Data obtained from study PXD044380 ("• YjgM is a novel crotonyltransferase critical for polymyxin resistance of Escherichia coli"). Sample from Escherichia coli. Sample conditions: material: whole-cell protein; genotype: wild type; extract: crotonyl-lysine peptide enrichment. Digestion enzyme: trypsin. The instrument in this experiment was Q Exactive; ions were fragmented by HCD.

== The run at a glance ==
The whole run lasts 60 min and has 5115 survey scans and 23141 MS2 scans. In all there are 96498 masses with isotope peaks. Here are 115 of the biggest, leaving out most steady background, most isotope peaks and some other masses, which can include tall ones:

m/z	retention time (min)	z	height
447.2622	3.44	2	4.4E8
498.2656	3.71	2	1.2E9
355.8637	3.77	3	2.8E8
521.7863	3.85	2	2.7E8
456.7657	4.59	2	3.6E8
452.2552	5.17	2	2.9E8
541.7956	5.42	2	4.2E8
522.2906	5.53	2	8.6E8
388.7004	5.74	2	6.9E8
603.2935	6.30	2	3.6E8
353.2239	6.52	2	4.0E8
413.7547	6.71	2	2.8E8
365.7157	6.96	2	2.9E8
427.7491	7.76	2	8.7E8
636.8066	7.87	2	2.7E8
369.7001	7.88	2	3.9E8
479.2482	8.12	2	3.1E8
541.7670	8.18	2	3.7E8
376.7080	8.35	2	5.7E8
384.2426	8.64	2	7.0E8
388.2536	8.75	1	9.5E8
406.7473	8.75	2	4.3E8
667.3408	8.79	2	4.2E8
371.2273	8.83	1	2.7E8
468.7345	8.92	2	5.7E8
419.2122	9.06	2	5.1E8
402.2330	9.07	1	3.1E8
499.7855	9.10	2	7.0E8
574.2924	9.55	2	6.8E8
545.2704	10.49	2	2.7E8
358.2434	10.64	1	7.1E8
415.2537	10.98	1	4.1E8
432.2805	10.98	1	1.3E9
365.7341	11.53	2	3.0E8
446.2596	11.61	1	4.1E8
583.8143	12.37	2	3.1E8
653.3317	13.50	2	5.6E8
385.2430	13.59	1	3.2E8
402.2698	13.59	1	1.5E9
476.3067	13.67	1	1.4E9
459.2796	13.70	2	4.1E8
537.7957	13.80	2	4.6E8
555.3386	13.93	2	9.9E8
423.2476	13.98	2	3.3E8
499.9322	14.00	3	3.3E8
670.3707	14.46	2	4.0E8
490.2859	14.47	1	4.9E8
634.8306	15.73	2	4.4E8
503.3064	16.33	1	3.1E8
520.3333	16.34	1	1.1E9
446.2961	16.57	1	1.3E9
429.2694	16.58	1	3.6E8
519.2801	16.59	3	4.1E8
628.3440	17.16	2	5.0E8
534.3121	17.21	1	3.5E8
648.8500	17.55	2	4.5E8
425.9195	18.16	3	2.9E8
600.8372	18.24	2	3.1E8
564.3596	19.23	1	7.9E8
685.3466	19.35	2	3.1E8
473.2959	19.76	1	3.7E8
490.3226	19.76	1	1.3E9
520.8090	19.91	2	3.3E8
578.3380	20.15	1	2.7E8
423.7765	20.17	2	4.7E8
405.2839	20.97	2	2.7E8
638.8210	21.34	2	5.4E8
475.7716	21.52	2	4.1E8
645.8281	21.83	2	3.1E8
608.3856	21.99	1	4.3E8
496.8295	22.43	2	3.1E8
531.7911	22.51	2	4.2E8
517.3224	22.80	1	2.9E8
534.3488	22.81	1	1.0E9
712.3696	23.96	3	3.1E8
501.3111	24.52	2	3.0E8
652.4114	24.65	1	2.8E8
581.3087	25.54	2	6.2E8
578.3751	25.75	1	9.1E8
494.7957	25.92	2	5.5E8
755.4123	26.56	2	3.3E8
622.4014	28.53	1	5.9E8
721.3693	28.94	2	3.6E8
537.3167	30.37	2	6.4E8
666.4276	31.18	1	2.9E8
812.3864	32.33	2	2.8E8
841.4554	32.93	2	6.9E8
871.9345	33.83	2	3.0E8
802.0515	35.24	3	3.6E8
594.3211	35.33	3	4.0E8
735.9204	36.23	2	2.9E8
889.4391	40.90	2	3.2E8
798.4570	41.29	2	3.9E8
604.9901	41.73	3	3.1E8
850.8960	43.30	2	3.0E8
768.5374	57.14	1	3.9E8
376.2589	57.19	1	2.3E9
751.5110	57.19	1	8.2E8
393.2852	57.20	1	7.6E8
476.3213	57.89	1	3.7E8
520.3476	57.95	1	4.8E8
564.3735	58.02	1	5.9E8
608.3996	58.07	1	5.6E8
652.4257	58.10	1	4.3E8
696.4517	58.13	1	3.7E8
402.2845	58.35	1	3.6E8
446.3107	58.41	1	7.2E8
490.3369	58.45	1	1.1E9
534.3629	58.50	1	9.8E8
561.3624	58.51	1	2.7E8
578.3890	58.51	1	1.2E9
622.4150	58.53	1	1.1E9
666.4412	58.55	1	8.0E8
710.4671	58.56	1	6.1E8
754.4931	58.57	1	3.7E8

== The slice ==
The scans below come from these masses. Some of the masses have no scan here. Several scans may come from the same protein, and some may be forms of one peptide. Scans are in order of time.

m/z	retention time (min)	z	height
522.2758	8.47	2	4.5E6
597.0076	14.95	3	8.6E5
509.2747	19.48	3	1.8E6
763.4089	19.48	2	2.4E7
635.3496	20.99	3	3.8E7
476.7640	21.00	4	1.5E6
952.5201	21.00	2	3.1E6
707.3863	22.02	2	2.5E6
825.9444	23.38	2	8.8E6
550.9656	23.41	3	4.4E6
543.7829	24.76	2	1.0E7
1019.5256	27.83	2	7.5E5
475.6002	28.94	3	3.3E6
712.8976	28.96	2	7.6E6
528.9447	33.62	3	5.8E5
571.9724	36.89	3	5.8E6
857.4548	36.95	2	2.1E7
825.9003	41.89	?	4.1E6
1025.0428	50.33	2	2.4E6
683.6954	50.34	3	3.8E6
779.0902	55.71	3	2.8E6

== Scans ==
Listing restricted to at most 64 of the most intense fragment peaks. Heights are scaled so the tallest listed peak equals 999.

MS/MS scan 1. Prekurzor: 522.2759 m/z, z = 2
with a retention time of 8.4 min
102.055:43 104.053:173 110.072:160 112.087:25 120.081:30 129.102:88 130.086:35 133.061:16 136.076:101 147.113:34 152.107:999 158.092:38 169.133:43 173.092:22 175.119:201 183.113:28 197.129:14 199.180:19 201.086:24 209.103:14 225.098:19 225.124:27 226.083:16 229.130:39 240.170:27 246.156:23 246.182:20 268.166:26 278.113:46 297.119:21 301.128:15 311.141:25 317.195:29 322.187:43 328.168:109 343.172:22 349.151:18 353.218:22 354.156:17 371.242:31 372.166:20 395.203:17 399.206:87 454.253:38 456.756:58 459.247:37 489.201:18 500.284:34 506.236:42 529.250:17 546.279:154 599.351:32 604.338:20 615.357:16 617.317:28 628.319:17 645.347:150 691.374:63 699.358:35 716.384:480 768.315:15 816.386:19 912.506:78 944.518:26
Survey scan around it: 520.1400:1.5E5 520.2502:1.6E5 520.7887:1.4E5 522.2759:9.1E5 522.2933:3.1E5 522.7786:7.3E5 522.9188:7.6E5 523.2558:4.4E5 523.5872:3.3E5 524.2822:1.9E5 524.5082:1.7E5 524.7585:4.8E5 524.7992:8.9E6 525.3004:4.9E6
What each peak is: 175.119 is y1 | 322.187 is y2 | 459.247 is y3 | 546.279 is y4 | 645.347 is y5 | 716.384 is y6 | 912.506 is y7 | 456.756 is y7(2+) | 328.168 is b2 | 399.206 is b3 | 158.092 is y1-17 | 529.250 is y4-17 | 628.319 is y5-17 | 699.358 is y6-17 | 311.141 is b2-17 | 225.098 is internal SH | 240.170 is internal K(cr)A-28 | 268.166 is internal K(cr)A | 354.156 is internal SHF-18 | 372.166 is internal SHF | 395.203 is internal AVSH | 104.053 is M immonium | 110.072 is H immonium | 112.087 is R-17 immonium | 120.081 is F immonium
Candidate peptides:
- MK(cr)AVSHFR, secure, 99%

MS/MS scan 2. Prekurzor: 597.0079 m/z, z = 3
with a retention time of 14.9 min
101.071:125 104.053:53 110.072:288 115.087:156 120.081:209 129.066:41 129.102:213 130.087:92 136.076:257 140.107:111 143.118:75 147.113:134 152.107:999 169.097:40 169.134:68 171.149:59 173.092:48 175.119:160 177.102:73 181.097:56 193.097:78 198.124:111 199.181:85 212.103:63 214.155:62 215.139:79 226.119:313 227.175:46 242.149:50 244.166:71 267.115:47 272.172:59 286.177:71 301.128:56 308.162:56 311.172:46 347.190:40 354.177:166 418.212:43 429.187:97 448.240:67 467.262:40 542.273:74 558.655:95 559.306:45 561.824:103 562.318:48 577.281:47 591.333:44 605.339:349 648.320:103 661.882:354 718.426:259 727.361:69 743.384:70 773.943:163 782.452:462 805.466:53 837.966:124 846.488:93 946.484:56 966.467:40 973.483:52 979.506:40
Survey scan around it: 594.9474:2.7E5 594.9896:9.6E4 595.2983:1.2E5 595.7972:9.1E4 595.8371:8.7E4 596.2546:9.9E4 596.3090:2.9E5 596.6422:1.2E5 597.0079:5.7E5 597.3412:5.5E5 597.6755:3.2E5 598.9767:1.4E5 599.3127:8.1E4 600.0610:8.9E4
What each peak is: 175.119 is y1 | 272.172 is y2 | 561.824 is y9(2+) | 605.339 is y10(2+) | 661.882 is y11(2+) | 718.426 is y12(2+) | 782.452 is y13(2+) | 846.488 is y14(2+) | 226.119 is b2 | 354.177 is b3 | 467.262 is b4 | 773.943 is y13-17(2+) | 837.966 is y14-17(2+) | 198.124 is a2 | 591.333 is parent-17(3+) | 101.071 is Q immonium
Candidate peptides:
- PQQIISGNEK(cr)VVRPR, probable, 90%

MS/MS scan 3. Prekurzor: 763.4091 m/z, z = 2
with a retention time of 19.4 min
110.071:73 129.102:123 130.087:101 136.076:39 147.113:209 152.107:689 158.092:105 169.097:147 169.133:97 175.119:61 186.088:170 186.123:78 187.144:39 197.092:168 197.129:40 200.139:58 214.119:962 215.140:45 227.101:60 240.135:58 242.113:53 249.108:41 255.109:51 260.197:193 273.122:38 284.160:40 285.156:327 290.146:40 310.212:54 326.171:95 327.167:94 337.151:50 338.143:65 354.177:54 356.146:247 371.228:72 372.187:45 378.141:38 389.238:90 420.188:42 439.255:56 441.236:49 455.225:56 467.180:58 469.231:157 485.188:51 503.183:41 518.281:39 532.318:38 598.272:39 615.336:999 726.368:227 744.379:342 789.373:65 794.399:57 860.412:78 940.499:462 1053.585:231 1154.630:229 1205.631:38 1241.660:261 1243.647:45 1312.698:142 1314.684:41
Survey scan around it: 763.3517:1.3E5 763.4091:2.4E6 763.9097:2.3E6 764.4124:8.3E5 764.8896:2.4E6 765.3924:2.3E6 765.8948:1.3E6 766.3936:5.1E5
What each peak is: 147.113 is y1 | 260.197 is y2 | 389.238 is y3 | 518.281 is y4 | 615.336 is y5 | 744.379 is y6 | 940.499 is y7 | 1053.585 is y8 | 1154.630 is y9 | 1241.660 is y10 | 1312.698 is y11 | 214.119 is b2 | 285.156 is b3 | 372.187 is b4 | 129.102 is y1-18 | 130.087 is y1-17 | 371.228 is y3-18 | 726.368 is y6-18 | 197.092 is b2-17 | 354.177 is b4-18 | 455.225 is b5-18 | 186.123 is a2 | 158.092 is internal NA-28 | 186.088 is internal NA | 187.144 is internal TL-28 | 197.129 is internal TL-18 | 215.140 is internal TL | 227.101 is internal EP | 255.109 is internal NAS-18 | 273.122 is internal NAS | 310.212 is internal LK(cr) | 326.171 is internal K(cr)E | 356.146 is internal EPE | 439.255 is internal LK(cr)E | 469.231 is internal PEEI | 485.188 is internal EPEE
Candidate peptides:
- VNASTLK(cr)EPEEIK, secure, 99%

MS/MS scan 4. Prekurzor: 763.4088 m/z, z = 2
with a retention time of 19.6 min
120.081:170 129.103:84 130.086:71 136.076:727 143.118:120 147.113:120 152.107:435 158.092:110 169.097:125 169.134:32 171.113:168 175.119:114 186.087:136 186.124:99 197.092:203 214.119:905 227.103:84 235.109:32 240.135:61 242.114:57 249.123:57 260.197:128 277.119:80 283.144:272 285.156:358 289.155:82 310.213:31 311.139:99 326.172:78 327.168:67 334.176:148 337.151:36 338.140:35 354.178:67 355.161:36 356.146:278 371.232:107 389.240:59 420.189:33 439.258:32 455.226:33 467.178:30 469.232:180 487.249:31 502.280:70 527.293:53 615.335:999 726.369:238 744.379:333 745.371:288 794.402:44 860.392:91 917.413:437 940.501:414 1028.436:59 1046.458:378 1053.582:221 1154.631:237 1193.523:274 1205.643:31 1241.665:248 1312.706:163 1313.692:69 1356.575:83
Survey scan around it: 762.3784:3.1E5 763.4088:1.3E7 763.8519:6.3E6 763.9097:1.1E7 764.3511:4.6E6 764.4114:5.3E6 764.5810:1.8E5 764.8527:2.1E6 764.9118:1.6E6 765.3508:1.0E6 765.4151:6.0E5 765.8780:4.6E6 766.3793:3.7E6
Same precursor as scan 3 and at about the same time. Recurring here: that scan's y3, y5, y6, y7, y8, y9, y10 and y11.
What each peak is: 147.113 is y1 | 260.197 is y2 | 389.240 is y3 | 615.335 is y5 | 744.379 is y6 | 940.501 is y7 | 1053.582 is y8 | 527.293 is y8(2+) | 1154.631 is y9 | 1241.665 is y10 | 1312.706 is y11 | 214.119 is b2 | 285.156 is b3 | 129.103 is y1-18 | 130.086 is y1-17 | 371.232 is y3-18 | 726.369 is y6-18 | 197.092 is b2-17 | 354.178 is b4-18 | 355.161 is b4-17 | 455.226 is b5-18 | 186.124 is a2 | 158.092 is internal NA-28 | 186.087 is internal NA | 227.103 is internal EP | 310.213 is internal LK(cr) | 326.172 is internal K(cr)E | 356.146 is internal EPE | 439.258 is internal LK(cr)E | 469.232 is internal PEEI
Candidate peptides:
- VNASTLK(cr)EPEEIK, secure, 99%

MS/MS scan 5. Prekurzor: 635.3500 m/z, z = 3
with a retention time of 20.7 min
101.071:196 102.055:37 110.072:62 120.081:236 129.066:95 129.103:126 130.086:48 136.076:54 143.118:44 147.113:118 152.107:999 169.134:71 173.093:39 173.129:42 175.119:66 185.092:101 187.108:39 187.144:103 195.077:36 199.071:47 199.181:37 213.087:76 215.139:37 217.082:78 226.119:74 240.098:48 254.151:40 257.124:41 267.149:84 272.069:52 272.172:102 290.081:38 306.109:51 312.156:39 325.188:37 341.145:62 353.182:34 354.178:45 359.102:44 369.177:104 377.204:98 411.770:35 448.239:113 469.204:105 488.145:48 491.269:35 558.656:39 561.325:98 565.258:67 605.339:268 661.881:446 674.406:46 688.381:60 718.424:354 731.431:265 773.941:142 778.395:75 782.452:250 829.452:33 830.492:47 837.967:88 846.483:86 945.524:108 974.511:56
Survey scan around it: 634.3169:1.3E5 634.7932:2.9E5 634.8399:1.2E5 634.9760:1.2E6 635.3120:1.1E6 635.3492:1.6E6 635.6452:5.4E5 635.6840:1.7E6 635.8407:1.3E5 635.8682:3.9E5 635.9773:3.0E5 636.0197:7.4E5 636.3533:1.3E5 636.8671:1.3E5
Compared with scan 2, the neutral mass is about 115.03 Da heavier. Recurring here: scan 2's y1, y2, y10(2+), y11(2+), y12(2+), y13(2+) and y14(2+). Moved by the same mass: scan 2's b2 to 341.145 (b3 here), b3 to 469.204 (b4 here).
What each peak is: 175.119 is y1 | 272.172 is y2 | 411.770 is y6(2+) | 605.339 is y10(2+) | 661.881 is y11(2+) | 718.424 is y12(2+) | 782.452 is y13(2+) | 846.483 is y14(2+) | 213.087 is b2 | 341.145 is b3 | 469.204 is b4 | 773.941 is y13-17(2+) | 837.967 is y14-17(2+) | 195.077 is b2-18 | 565.258 is b5-17 | 185.092 is a2 | 354.178 is internal PQQ | 101.071 is Q immonium | 102.055 is E immonium
Candidate peptides:
- DPQQIISGNEK(cr)VVRPR, secure, 99%

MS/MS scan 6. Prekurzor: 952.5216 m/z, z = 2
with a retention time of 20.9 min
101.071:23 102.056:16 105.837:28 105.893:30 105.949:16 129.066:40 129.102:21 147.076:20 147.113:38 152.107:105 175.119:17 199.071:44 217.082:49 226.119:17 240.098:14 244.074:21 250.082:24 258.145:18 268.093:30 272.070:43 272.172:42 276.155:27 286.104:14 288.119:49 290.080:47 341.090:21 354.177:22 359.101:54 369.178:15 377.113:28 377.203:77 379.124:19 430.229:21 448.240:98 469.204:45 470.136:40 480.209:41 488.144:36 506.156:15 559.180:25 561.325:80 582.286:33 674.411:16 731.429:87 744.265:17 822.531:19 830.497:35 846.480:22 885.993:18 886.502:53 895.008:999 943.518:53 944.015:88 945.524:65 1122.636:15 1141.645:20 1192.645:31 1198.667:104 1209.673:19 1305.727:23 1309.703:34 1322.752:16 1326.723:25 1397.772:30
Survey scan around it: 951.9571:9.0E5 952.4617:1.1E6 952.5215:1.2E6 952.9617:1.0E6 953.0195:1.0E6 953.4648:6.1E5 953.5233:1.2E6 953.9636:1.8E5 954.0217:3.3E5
The same neutral mass as scan 5, at another charge and at about the same time. Recurring here: scan 5's b4, y1, y2 and y14(2+).
What each peak is: 175.119 is y1 | 272.172 is y2 | 822.531 is y6 | 1122.636 is y9 | 1209.673 is y10 | 1322.752 is y11 | 846.480 is y14(2+) | 895.008 is y15(2+) | 469.204 is b4 | 582.286 is b5 | 1192.645 is y10-17 | 1305.727 is y11-17 | 886.502 is y15-17(2+) | 943.518 is parent-18(2+) | 944.015 is parent-17(2+) | 226.119 is internal PQ | 258.145 is internal ISG | 354.177 is internal PQQ | 101.071 is Q immonium | 102.056 is E immonium
Candidate peptides:
- DPQQIISGNEK(cr)VVRPR, secure, 99%

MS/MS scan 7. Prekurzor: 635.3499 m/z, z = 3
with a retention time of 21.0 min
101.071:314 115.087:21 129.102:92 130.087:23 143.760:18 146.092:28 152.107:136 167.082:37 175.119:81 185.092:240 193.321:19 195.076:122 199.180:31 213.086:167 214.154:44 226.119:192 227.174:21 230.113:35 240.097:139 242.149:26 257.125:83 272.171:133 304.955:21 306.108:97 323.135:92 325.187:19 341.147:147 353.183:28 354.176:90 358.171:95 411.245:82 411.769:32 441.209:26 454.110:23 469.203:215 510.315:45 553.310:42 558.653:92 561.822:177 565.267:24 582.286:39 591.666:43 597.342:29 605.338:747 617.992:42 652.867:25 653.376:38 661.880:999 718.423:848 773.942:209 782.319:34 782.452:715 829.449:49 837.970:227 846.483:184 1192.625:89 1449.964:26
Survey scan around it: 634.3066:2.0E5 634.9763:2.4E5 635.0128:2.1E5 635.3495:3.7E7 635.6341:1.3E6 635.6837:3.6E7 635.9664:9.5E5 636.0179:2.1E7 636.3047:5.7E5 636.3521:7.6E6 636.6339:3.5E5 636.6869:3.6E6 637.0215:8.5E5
The same precursor as scan 5 and at about the same time. Shared peaks include scan 5's y1, y2, y6(2+), y10(2+), y11(2+), y12(2+), y13(2+) and y14(2+).
What each peak is: 175.119 is y1 | 272.171 is y2 | 411.769 is y6(2+) | 561.822 is y9(2+) | 605.338 is y10(2+) | 661.880 is y11(2+) | 718.423 is y12(2+) | 782.452 is y13(2+) | 846.483 is y14(2+) | 213.086 is b2 | 341.147 is b3 | 469.203 is b4 | 582.286 is b5 | 411.245 is y3-17 | 510.315 is y4-17 | 553.310 is y9-17(2+) | 773.942 is y13-17(2+) | 837.970 is y14-17(2+) | 195.076 is b2-18 | 323.135 is b3-18 | 565.267 is b5-17 | 185.092 is a2 | 441.209 is a4 | 199.180 is internal II-28 | 214.154 is internal QI-28 | 226.119 is internal PQ | 227.174 is internal II | 242.149 is internal QI | 257.125 is internal QQ | 354.176 is internal PQQ | 101.071 is Q immonium
Candidate peptides:
- DPQQIISGNEK(cr)VVRPR, secure, 99%

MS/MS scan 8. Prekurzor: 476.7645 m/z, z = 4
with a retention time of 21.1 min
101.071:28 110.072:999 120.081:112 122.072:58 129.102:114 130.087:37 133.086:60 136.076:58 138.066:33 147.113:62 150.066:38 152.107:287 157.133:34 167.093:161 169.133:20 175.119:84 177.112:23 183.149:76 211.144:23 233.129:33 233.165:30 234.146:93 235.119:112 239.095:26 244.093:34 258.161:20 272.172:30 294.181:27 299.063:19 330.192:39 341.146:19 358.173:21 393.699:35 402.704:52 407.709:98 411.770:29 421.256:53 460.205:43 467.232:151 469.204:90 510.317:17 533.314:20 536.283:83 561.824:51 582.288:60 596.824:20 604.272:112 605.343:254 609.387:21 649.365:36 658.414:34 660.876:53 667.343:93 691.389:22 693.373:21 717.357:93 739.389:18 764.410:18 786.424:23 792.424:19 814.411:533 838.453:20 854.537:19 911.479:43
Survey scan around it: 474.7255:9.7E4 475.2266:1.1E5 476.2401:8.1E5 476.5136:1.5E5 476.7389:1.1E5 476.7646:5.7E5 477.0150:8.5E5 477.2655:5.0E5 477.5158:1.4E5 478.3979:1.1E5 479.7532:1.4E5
Same neutral mass as scan 6, at another charge and at about the same time. Shared peaks include scan 6's b4, b5, y1 and y2.
What each peak is: 175.119 is y1 | 272.172 is y2 | 411.770 is y6(2+) | 533.314 is y8(2+) | 561.824 is y9(2+) | 605.343 is y10(2+) | 341.146 is b3 | 469.204 is b4 | 582.288 is b5 | 510.317 is y4-17 | 609.387 is y5-17 | 596.824 is y10-17(2+) | 101.071 is Q immonium
Candidate peptides:
- DPQQIISGNEK(cr)VVRPR, probable, 90%

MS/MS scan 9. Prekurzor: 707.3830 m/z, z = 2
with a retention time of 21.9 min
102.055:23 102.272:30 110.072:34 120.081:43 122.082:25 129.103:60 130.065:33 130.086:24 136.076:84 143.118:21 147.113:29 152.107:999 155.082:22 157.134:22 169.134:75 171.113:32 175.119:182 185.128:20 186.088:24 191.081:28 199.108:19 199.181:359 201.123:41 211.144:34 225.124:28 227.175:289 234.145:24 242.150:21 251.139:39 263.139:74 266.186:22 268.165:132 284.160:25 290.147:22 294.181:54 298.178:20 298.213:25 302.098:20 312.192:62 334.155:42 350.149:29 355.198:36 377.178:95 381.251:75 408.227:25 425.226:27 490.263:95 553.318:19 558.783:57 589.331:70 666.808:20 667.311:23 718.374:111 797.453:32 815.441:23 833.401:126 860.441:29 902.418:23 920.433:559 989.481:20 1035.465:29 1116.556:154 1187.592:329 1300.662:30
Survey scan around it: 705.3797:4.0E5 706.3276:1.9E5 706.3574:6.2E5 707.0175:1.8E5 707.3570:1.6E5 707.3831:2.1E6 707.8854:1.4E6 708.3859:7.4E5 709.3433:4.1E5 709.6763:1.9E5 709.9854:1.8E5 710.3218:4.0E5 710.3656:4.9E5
What each peak is: 175.119 is y1 | 290.147 is y2 | 377.178 is y3 | 490.263 is y4 | 589.331 is y5 | 718.374 is y6 | 833.401 is y7 | 920.433 is y8 | 1116.556 is y9 | 558.783 is y9(2+) | 1187.592 is y10 | 227.175 is b2 | 298.213 is b3 | 902.418 is y8-18 | 199.181 is a2 | 157.134 is internal LA-28 | 185.128 is internal LA | 201.123 is internal LS | 268.165 is internal AK(cr) | 284.160 is internal K(cr)S | 355.198 is internal AK(cr)S | 381.251 is internal LAK(cr) | 102.055 is E immonium
Candidate peptides:
- ILAK(cr)SDEVLSDR, probable, 90%

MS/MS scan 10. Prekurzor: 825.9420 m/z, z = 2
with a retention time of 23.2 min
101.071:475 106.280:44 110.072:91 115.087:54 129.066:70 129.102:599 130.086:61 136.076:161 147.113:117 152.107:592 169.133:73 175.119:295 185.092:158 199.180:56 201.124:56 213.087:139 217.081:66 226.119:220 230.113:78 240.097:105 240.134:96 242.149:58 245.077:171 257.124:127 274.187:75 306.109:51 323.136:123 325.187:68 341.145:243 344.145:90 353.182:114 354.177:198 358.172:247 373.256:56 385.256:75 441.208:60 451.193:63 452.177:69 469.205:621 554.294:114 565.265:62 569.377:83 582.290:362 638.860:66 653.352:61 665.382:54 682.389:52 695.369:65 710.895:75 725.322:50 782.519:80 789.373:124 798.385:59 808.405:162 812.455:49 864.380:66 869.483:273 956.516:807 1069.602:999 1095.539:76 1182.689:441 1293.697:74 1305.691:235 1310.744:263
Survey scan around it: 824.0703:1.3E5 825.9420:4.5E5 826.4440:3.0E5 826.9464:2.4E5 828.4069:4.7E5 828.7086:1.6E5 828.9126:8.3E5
Against scan 7, this peptide measures about 253.16 Da lighter. Recurring here: scan 7's b2, b3, b4, b5 and y1.
What each peak is: 175.119 is y1 | 274.187 is y2 | 373.256 is y3 | 569.377 is y4 | 812.455 is y6 | 869.483 is y7 | 956.516 is y8 | 1069.602 is y9 | 1182.689 is y10 | 1310.744 is y11 | 213.087 is b2 | 341.145 is b3 | 469.205 is b4 | 582.290 is b5 | 695.369 is b6 | 710.895 is y12-18(2+) | 323.136 is b3-18 | 451.193 is b4-18 | 452.177 is b4-17 | 565.265 is b5-17 | 185.092 is a2 | 441.208 is a4 | 554.294 is a5 | 201.124 is internal IS | 226.119 is internal PQ | 242.149 is internal QI | 257.124 is internal QQ | 354.177 is internal PQQ | 101.071 is Q immonium
Candidate peptides:
- DPQQIISGNEK(cr)VVR, probable, 90%

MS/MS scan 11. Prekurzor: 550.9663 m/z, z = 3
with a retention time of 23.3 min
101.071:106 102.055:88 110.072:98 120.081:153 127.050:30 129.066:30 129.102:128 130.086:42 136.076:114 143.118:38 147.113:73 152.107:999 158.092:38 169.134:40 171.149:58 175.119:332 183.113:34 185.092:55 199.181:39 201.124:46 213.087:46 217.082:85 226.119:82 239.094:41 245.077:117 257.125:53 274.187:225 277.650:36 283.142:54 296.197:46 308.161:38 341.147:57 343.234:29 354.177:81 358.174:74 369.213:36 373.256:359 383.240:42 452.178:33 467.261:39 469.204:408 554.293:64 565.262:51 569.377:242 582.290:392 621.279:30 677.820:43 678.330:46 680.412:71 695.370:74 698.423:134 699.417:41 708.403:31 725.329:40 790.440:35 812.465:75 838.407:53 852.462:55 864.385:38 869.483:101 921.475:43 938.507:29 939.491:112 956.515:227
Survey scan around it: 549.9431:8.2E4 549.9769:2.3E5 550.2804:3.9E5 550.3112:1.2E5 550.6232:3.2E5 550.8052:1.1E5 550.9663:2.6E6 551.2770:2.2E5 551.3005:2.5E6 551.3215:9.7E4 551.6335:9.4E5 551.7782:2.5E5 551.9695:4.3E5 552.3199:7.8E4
The same neutral mass as scan 10, at another charge and at about the same time. Recurring here: that scan's b6, y1, y2, y3, y4, y6, y7 and y8.
What each peak is: 175.119 is y1 | 274.187 is y2 | 373.256 is y3 | 569.377 is y4 | 698.423 is y5 | 812.465 is y6 | 869.483 is y7 | 956.515 is y8 | 213.087 is b2 | 341.147 is b3 | 469.204 is b4 | 582.290 is b5 | 695.370 is b6 | 158.092 is y1-17 | 680.412 is y5-18 | 852.462 is y7-17 | 938.507 is y8-18 | 939.491 is y8-17 | 452.178 is b4-17 | 565.262 is b5-17 | 185.092 is a2 | 554.293 is a5 | 183.113 is internal IS-18 | 201.124 is internal IS | 226.119 is internal PQ | 257.125 is internal QQ | 296.197 is internal K(cr)V | 354.177 is internal PQQ | 467.261 is internal PQQI | 101.071 is Q immonium | 102.055 is E immonium
Candidate peptides:
- DPQQIISGNEK(cr)VVR, probable, 90%

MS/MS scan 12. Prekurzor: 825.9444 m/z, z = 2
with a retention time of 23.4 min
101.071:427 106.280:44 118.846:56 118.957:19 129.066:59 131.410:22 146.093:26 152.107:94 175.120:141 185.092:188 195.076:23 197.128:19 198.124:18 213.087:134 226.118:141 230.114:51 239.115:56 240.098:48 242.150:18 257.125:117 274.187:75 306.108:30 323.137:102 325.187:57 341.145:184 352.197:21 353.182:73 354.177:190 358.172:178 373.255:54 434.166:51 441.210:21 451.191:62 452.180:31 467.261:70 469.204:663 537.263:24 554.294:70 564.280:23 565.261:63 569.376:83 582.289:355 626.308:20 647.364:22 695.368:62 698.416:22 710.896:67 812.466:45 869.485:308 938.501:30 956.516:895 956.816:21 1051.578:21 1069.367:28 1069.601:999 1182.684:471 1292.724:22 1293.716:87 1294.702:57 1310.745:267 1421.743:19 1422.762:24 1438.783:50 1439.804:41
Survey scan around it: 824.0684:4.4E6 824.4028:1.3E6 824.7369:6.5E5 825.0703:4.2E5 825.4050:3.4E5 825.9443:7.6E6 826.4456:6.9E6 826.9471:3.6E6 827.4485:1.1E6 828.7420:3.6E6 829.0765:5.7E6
Same neutral mass as scan 11, in a different charge state and at about the same time. Recurring here: that scan's y1, y2, y3, y4, y5, y6, y7 and y8.
What each peak is: 175.120 is y1 | 274.187 is y2 | 373.255 is y3 | 569.376 is y4 | 698.416 is y5 | 812.466 is y6 | 869.485 is y7 | 956.516 is y8 | 1069.601 is y9 | 1182.684 is y10 | 1310.745 is y11 | 213.087 is b2 | 341.145 is b3 | 469.204 is b4 | 582.289 is b5 | 695.368 is b6 | 938.501 is y8-18 | 1292.724 is y11-18 | 1293.716 is y11-17 | 647.364 is y11-17(2+) | 710.896 is y12-18(2+) | 195.076 is b2-18 | 323.137 is b3-18 | 451.191 is b4-18 | 452.180 is b4-17 | 564.280 is b5-18 | 565.261 is b5-17 | 185.092 is a2 | 441.210 is a4 | 554.294 is a5 | 198.124 is internal PQ-28 | 226.118 is internal PQ | 242.150 is internal QI | 257.125 is internal QQ | 354.177 is internal PQQ | 467.261 is internal PQQI | 101.071 is Q immonium
Candidate peptides:
- DPQQIISGNEK(cr)VVR, probable, 90%

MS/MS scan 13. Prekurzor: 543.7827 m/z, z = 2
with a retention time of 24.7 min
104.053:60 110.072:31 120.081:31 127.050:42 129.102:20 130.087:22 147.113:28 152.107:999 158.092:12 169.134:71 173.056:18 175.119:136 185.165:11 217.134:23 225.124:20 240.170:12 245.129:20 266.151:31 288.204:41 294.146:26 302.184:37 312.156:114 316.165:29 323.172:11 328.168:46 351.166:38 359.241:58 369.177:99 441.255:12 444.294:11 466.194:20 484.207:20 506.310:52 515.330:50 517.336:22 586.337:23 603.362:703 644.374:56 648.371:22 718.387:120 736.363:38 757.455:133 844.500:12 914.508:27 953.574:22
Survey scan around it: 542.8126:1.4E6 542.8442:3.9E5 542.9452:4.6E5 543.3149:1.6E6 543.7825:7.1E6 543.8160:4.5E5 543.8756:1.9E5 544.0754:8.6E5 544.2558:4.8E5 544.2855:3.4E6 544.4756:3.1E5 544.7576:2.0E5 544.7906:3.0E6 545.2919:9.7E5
What each peak is: 175.119 is y1 | 288.204 is y2 | 359.241 is y3 | 506.310 is y4 | 603.362 is y5 | 302.184 is y5(2+) | 718.387 is y6 | 914.508 is y7 | 173.056 is b2 | 369.177 is b3 | 484.207 is b4 | 158.092 is y1-17 | 586.337 is y5-17 | 351.166 is b3-18 | 466.194 is b4-18 | 217.134 is internal PF-28 | 245.129 is internal PF | 312.156 is internal DK(cr) | 316.165 is internal PFA | 120.081 is F immonium
Candidate peptides:
- GDK(cr)DPFALR, secure, 99%

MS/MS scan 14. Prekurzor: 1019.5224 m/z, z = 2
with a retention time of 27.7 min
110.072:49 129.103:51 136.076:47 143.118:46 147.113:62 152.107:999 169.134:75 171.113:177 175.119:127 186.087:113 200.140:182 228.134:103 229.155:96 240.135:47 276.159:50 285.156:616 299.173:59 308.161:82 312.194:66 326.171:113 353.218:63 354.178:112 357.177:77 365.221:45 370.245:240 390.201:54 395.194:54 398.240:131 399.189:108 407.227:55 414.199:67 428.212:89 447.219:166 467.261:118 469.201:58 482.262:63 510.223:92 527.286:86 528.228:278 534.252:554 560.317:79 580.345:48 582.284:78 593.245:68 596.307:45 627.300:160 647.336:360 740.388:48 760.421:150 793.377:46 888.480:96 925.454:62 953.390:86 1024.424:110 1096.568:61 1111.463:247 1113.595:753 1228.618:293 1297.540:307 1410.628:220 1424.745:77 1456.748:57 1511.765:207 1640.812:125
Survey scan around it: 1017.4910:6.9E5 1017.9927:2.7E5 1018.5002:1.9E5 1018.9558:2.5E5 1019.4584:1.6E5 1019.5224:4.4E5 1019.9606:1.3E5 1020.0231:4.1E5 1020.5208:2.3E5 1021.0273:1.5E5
What each peak is: 147.113 is y1 | 276.159 is y2 | 390.201 is y3 | 447.219 is y4 | 534.252 is y5 | 647.336 is y6 | 760.421 is y7 | 888.480 is y8 | 1113.595 is y10 | 1228.618 is y11 | 1424.745 is y12 | 1511.765 is y13 | 1640.812 is y14 | 171.113 is b2 | 285.156 is b3 | 398.240 is b4 | 527.286 is b5 | 129.103 is y1-18 | 1096.568 is y10-17 | 596.307 is b6-18 | 143.118 is a2 | 370.245 is a4 | 186.087 is internal AN | 200.140 is internal NI-28 | 228.134 is internal NI | 299.173 is internal ANI | 354.178 is internal PQQ | 357.177 is internal NIE | 399.189 is internal SK(cr)D | 428.212 is internal ANIE | 467.261 is internal PQQI | 528.228 is internal ESK(cr)D | 580.345 is internal PQQII
Candidate peptides:
- VANIESK(cr)DPQQIISGNEK, probable, 90%

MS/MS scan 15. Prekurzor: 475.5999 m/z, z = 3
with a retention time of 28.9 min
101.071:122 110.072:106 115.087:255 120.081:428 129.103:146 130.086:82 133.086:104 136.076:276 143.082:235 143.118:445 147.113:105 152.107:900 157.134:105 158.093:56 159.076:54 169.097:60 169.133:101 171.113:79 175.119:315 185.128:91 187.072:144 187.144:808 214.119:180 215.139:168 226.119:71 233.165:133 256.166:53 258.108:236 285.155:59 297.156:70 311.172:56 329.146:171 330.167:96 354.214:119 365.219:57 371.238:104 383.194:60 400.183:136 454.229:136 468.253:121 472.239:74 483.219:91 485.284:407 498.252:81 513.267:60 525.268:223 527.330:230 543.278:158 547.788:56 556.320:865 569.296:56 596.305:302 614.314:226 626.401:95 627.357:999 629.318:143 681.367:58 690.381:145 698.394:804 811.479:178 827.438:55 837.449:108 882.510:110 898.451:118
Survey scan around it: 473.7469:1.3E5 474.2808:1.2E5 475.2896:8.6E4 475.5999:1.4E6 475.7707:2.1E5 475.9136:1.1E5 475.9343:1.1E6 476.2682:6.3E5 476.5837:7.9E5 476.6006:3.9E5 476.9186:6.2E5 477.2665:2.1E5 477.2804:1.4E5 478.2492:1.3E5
What each peak is: 175.119 is y1 | 371.238 is y2 | 485.284 is y3 | 556.320 is y4 | 627.357 is y5 | 698.394 is y6 | 811.479 is y7 | 882.510 is y8 | 215.139 is b2 | 330.167 is b3 | 472.239 is b5 | 543.278 is b6 | 614.314 is b7 | 158.093 is y1-17 | 354.214 is y2-17 | 468.253 is y3-17 | 681.367 is y6-17 | 383.194 is b4-18 | 454.229 is b5-18 | 525.268 is b6-18 | 596.305 is b7-18 | 187.144 is a2 | 115.087 is internal AA-28 | 143.082 is internal AA | 157.134 is internal AL-28 | 159.076 is internal DA-28 | 185.128 is internal AL | 187.072 is internal DA | 214.119 is internal AAA | 256.166 is internal AAL | 258.108 is internal DAA | 285.155 is internal AAAA | 311.172 is internal NK(cr) | 329.146 is internal DAAA
Candidate peptides:
- TLDAAAALAAANK(cr)R, secure, 99%

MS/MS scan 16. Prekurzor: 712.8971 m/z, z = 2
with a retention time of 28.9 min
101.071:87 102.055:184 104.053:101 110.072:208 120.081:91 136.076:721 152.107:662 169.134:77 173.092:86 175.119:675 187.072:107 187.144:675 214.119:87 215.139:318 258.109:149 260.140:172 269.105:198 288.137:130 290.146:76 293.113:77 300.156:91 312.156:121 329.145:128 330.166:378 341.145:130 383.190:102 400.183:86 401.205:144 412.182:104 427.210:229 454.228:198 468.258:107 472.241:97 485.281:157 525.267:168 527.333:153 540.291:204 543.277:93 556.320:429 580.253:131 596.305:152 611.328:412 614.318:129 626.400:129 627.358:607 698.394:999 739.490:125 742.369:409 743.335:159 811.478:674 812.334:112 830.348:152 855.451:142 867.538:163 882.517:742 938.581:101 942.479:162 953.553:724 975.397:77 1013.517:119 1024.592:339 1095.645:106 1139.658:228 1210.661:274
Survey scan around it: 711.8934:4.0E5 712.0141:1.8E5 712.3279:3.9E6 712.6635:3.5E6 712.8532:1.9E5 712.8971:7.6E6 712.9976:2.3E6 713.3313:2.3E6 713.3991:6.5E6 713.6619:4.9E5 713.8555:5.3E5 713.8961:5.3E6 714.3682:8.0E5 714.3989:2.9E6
Same neutral mass as scan 15, in a different charge state and at about the same time. The peaks in common include scan 15's b7, y1, y3, y4, y5, y6, y7 and y8.
What each peak is: 175.119 is y1 | 485.281 is y3 | 556.320 is y4 | 627.358 is y5 | 698.394 is y6 | 811.478 is y7 | 882.517 is y8 | 953.553 is y9 | 1024.592 is y10 | 1210.661 is y12 | 215.139 is b2 | 330.166 is b3 | 401.205 is b4 | 472.241 is b5 | 543.277 is b6 | 614.318 is b7 | 468.258 is y3-17 | 312.156 is b3-18 | 383.190 is b4-18 | 454.228 is b5-18 | 525.267 is b6-18 | 596.305 is b7-18 | 187.144 is a2 | 187.072 is internal DA | 214.119 is internal AAA | 258.109 is internal DAA | 300.156 is internal LDA | 329.145 is internal DAAA
Candidate peptides:
- TLDAAAALAAANK(cr)R, secure, 99%

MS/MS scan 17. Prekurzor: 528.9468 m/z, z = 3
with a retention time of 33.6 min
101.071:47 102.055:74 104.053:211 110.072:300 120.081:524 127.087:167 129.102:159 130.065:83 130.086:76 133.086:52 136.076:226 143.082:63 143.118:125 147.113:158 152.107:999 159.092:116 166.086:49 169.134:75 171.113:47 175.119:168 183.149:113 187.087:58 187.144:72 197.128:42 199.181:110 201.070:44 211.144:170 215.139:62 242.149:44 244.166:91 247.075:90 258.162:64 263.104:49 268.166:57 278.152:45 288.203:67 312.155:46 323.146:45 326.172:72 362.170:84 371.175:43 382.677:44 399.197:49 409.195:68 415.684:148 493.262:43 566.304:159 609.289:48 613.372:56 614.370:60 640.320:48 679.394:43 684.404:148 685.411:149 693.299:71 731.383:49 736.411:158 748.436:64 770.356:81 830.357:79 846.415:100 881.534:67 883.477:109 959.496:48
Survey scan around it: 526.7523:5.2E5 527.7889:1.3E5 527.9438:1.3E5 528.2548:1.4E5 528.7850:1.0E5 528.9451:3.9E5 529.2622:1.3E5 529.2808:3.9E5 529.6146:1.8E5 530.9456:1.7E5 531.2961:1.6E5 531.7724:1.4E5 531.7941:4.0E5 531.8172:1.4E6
What each peak is: 147.113 is y1 | 244.166 is y2 | 566.304 is y5 | 679.394 is y6 | 736.411 is y7 | 883.477 is y8 | 247.075 is b2 | 129.102 is y1-18 | 130.086 is y1-17 | 242.149 is internal LAG | 323.146 is internal GQH | 101.071 is Q immonium | 104.053 is M immonium | 110.072 is H immonium | 120.081 is F immonium
Candidate peptides:
- MDTLAGIFGIGQHPK, secure, 99%

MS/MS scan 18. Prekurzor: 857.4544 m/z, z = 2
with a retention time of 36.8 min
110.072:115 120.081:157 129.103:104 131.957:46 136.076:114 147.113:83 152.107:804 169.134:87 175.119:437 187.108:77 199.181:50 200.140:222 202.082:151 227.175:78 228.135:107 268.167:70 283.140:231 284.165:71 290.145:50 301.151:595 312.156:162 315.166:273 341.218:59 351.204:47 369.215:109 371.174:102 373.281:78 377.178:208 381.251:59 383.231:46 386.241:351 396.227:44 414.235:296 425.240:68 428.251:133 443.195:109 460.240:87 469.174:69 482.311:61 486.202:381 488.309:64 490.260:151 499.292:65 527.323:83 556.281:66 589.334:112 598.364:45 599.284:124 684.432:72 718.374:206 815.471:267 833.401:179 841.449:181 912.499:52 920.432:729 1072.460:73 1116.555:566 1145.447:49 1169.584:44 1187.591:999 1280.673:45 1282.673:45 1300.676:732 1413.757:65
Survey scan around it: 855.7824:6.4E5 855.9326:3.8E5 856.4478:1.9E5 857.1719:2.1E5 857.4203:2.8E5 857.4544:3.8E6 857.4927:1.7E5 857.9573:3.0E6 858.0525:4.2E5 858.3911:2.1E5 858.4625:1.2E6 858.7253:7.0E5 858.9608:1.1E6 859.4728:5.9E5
Relative to scan 9, the neutral mass is about 300.14 Da heavier. Recurring here: scan 9's y3, y4, y5, y6, y7, y8, y9 and y10. Shifted by that mass: scan 9's b2 to 527.323 (b5 here).
What each peak is: 175.119 is y1 | 290.145 is y2 | 377.178 is y3 | 490.260 is y4 | 589.334 is y5 | 718.374 is y6 | 833.401 is y7 | 920.432 is y8 | 1116.555 is y9 | 1187.591 is y10 | 1300.676 is y11 | 1413.757 is y12 | 187.108 is b2 | 301.151 is b3 | 414.235 is b4 | 527.323 is b5 | 1169.584 is y10-18 | 1282.673 is y11-18 | 283.140 is b3-18 | 396.227 is b4-18 | 386.241 is a4 | 199.181 is internal IL-28 | 200.140 is internal NI-28 | 202.082 is internal SN | 227.175 is internal IL | 228.135 is internal NI | 268.167 is internal AK(cr) | 315.166 is internal SNI | 341.218 is internal NIL | 381.251 is internal LAK(cr) | 428.251 is internal SNIL
Candidate peptides:
- VSNILAK(cr)SDEVLSDR, secure, 99%

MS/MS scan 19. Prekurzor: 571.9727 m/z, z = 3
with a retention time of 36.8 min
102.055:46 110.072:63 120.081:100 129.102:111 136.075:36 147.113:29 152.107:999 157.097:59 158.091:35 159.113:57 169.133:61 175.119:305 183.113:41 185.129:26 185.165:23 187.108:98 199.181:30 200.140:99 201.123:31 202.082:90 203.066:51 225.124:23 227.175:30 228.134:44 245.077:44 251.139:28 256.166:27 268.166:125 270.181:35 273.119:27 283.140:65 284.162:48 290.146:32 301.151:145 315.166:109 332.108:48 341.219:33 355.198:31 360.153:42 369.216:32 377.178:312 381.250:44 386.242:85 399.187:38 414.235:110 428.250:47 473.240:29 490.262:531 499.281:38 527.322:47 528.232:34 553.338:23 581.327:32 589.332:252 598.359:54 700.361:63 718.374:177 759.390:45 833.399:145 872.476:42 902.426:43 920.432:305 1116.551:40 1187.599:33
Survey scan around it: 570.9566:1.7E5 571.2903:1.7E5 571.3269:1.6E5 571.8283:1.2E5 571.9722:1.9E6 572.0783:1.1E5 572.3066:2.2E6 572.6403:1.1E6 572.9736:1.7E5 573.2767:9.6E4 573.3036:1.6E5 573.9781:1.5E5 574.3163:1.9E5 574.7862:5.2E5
The same neutral mass as scan 18, at another charge and at about the same time. Shared peaks include that scan's y3, y4, y5, y6, y7, y8, y9 and y10.
What each peak is: 175.119 is y1 | 290.146 is y2 | 377.178 is y3 | 490.262 is y4 | 589.332 is y5 | 718.374 is y6 | 833.399 is y7 | 920.432 is y8 | 1116.551 is y9 | 1187.599 is y10 | 187.108 is b2 | 301.151 is b3 | 414.235 is b4 | 527.322 is b5 | 598.359 is b6 | 158.091 is y1-17 | 273.119 is y2-17 | 360.153 is y3-17 | 473.240 is y4-17 | 700.361 is y6-18 | 902.426 is y8-18 | 283.140 is b3-18 | 581.327 is b6-17 | 159.113 is a2 | 386.242 is a4 | 183.113 is internal LS-18 | 185.129 is internal LA | 199.181 is internal IL-28 | 200.140 is internal NI-28 | 201.123 is internal LS | 202.082 is internal SN | 203.066 is internal SD | 227.175 is internal IL | 228.134 is internal NI | 245.077 is internal DE | 256.166 is internal K(cr)S-28 | 268.166 is internal AK(cr) | 284.162 is internal K(cr)S | 315.166 is internal SNI | 332.108 is internal SDE | 341.219 is internal NIL | 355.198 is internal AK(cr)S | 381.250 is internal LAK(cr) | 399.187 is internal K(cr)SD | 428.250 is internal SNIL | 528.232 is internal K(cr)SDE | 102.055 is E immonium
Candidate peptides:
- VSNILAK(cr)SDEVLSDR, secure, 99%

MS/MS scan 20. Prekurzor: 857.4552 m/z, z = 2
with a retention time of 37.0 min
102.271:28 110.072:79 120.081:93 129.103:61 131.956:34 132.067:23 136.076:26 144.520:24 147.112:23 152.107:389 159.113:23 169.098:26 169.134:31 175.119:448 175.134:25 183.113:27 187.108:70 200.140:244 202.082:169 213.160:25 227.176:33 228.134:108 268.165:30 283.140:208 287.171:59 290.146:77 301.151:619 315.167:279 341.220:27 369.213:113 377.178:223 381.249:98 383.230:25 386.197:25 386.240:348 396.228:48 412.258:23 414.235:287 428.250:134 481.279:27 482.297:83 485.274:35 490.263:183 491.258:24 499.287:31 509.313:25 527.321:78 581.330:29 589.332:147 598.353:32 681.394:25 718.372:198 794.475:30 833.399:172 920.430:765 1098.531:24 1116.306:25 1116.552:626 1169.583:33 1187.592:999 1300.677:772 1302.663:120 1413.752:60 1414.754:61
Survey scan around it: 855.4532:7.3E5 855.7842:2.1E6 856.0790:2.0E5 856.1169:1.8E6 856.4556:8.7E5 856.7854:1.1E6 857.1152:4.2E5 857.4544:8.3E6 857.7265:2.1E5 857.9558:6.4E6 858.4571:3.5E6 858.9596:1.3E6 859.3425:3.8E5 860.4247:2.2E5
Same neutral mass as scan 19, in a different charge state and at about the same time. The peaks in common include that scan's y3, y4, y5, y6, y7, y8, y9 and y10.
What each peak is: 175.119 is y1 | 290.146 is y2 | 377.178 is y3 | 490.263 is y4 | 589.332 is y5 | 718.372 is y6 | 833.399 is y7 | 920.430 is y8 | 1116.552 is y9 | 1187.592 is y10 | 1300.677 is y11 | 1413.752 is y12 | 187.108 is b2 | 301.151 is b3 | 414.235 is b4 | 527.321 is b5 | 598.353 is b6 | 794.475 is b7 | 1098.531 is y9-18 | 1169.583 is y10-18 | 169.098 is b2-18 | 283.140 is b3-18 | 396.228 is b4-18 | 509.313 is b5-18 | 581.330 is b6-17 | 159.113 is a2 | 386.240 is a4 | 200.140 is internal NI-28 | 202.082 is internal SN | 213.160 is internal VL | 227.176 is internal IL | 228.134 is internal NI | 268.165 is internal AK(cr) | 315.167 is internal SNI | 341.220 is internal NIL | 381.249 is internal LAK(cr) | 412.258 is internal NILA | 428.250 is internal SNIL | 1414.754 is y12 iso1
Candidate peptides:
- VSNILAK(cr)SDEVLSDR, secure, 99%

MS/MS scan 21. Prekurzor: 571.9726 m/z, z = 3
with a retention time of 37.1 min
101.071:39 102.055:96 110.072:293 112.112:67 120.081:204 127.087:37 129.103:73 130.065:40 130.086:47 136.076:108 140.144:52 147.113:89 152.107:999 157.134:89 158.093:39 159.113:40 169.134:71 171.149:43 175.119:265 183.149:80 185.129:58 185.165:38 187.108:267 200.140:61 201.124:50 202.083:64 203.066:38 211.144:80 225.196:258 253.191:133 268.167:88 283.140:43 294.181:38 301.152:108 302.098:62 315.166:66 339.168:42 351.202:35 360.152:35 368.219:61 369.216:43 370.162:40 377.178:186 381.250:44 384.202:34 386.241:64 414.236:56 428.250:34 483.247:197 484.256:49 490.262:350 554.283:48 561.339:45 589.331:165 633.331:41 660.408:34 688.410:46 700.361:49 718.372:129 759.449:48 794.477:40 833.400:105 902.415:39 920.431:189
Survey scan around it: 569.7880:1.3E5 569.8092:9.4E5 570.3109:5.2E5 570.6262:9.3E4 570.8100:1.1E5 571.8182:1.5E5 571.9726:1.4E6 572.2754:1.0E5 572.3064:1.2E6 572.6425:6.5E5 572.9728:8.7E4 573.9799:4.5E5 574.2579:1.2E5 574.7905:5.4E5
The same neutral mass as scan 20, at another charge and at about the same time. Shared peaks include that scan's b7, y1, y3, y4, y5, y6, y7 and y8.
What each peak is: 175.119 is y1 | 377.178 is y3 | 490.262 is y4 | 589.331 is y5 | 718.372 is y6 | 833.400 is y7 | 920.431 is y8 | 187.108 is b2 | 301.152 is b3 | 414.236 is b4 | 794.477 is b7 | 158.093 is y1-17 | 360.152 is y3-17 | 700.361 is y6-18 | 902.415 is y8-18 | 283.140 is b3-18 | 554.283 is b10-18(2+) | 159.113 is a2 | 386.241 is a4 | 315.166 is internal SNI | 381.250 is internal LAK(cr) | 428.250 is internal SNIL | 102.055 is E immonium
Candidate peptides:
- VSNILAK(cr)SDEVLSDR, secure, 99%

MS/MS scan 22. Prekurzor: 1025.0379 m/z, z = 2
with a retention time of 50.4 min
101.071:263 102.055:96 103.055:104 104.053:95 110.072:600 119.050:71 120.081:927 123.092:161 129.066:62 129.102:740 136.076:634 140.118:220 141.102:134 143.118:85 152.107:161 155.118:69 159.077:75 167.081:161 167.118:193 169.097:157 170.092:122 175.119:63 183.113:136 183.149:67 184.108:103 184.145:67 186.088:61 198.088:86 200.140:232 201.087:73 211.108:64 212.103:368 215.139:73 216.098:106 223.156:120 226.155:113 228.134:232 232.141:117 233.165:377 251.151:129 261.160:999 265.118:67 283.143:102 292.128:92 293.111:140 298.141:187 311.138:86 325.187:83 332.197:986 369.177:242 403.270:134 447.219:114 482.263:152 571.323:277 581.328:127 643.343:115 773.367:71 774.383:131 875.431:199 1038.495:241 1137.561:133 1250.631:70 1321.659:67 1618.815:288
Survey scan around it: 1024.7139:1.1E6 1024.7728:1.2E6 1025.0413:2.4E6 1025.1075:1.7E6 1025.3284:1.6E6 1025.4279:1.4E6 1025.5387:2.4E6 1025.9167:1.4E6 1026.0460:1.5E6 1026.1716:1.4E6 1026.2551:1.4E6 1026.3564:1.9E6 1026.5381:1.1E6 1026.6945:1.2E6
What each peak is: 215.139 is y1 | 643.343 is y5 | 774.383 is y6 | 875.431 is y7 | 1038.495 is y8 | 1137.561 is y9 | 1250.631 is y10 | 1618.815 is y14 | 261.160 is b2 | 332.197 is b3 | 325.187 is y2-18 | 233.165 is a2 | 141.102 is internal PA-28 | 169.097 is internal PA | 201.087 is internal AE | 265.118 is internal YT | 298.141 is internal PAE | 369.177 is internal PAEA | 482.263 is internal PAEAL | 581.328 is internal PAEALV | 101.071 is Q immonium | 102.055 is E immonium | 104.053 is M immonium | 120.081 is F immonium | 136.076 is Y immonium
Candidate peptides:
- FLAVPAEALVYTMKGDQK(cr), probable, 85%
- FLAVPAEALVYTMK(cr)GDQK, outside chance, 10%

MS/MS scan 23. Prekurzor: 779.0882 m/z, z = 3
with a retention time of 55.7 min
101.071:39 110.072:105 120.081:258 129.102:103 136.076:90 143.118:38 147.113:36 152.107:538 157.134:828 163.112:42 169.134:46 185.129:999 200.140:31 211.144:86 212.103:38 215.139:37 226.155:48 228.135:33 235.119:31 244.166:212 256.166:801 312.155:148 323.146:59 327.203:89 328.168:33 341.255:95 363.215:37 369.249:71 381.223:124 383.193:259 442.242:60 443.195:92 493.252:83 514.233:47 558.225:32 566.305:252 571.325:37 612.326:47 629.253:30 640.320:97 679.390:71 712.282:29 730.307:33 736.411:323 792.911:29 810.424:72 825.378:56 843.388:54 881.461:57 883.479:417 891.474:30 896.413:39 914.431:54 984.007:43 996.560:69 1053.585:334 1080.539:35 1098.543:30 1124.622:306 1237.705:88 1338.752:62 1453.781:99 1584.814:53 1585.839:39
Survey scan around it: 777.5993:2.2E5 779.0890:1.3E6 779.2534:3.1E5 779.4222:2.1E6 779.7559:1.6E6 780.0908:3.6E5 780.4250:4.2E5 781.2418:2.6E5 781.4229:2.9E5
Against scan 17, the neutral mass is about 750.42 Da heavier. The peaks in common include that scan's y1, y2, y5, y6, y7 and y8.
What each peak is: 147.113 is y1 | 244.166 is y2 | 381.223 is y3 | 566.305 is y5 | 679.390 is y6 | 736.411 is y7 | 883.479 is y8 | 442.242 is y8(2+) | 996.560 is y9 | 1053.585 is y10 | 1124.622 is y11 | 1237.705 is y12 | 1338.752 is y13 | 1453.781 is y14 | 1584.814 is y15 | 792.911 is y15(2+) | 984.007 is y18(2+) | 185.129 is b2 | 256.166 is b3 | 369.249 is b4 | 1098.543 is b10 | 129.102 is y1-18 | 226.155 is y2-18 | 363.215 is y3-18 | 1080.539 is b10-18 | 157.134 is a2 | 341.255 is a4 | 215.139 is internal TL | 228.135 is internal GIG | 235.119 is internal HP | 312.155 is internal DK(cr) | 323.146 is internal GQH | 328.168 is internal K(cr)M | 383.193 is internal ADK(cr) | 443.195 is internal DK(cr)M | 514.233 is internal ADK(cr)M | 558.225 is internal DK(cr)MD | 101.071 is Q immonium | 110.072 is H immonium | 120.081 is F immonium
Candidate peptides:
- ALAIADK(cr)MDTLAGIFGIGQHPK, probable, 90%

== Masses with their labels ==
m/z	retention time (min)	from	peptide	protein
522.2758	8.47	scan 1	MK(cr)AVSHFR	glyS
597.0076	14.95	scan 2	PQQIISGNEK(cr)VVRPR	glyS
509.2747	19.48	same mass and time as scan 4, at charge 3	VNASTLK(cr)EPEEIK	glyS
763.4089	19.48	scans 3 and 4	VNASTLK(cr)EPEEIK	glyS
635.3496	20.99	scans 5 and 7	DPQQIISGNEK(cr)VVRPR	glyS
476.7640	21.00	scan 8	DPQQIISGNEK(cr)VVRPR	glyS
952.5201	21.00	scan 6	DPQQIISGNEK(cr)VVRPR	glyS
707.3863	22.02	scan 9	ILAK(cr)SDEVLSDR	glyS
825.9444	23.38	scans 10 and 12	DPQQIISGNEK(cr)VVR	glyS
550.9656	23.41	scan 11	DPQQIISGNEK(cr)VVR	glyS
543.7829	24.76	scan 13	GDK(cr)DPFALR	glyS
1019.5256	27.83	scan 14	VANIESK(cr)DPQQIISGNEK	glyS
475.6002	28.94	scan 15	TLDAAAALAAANK(cr)R	glyS
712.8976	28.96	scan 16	TLDAAAALAAANK(cr)R	glyS
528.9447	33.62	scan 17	MDTLAGIFGIGQHPK	glyS
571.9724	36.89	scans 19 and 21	VSNILAK(cr)SDEVLSDR	glyS
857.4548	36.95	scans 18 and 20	VSNILAK(cr)SDEVLSDR	glyS
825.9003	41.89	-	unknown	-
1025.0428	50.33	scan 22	FLAVPAEALVYTMKGDQK(cr) (site uncertain)	glyS
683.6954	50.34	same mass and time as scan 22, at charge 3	FLAVPAEALVYTMKGDQK(cr) (site uncertain)	glyS
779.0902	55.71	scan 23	ALAIADK(cr)MDTLAGIFGIGQHPK	glyS

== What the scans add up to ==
- Scans 1, 2, 3, 4, 5, 6, 7, 8, 9, 10, 11, 12, 13, 14, 15, 16, 17, 18, 19, 20, 21, 22 and 23: 13 peptides of Glycine--tRNA ligase beta subunit (glyS, P00961). These scans cover residues 269-286, 304-326, 451-481 and 564-613 of its 689 residues.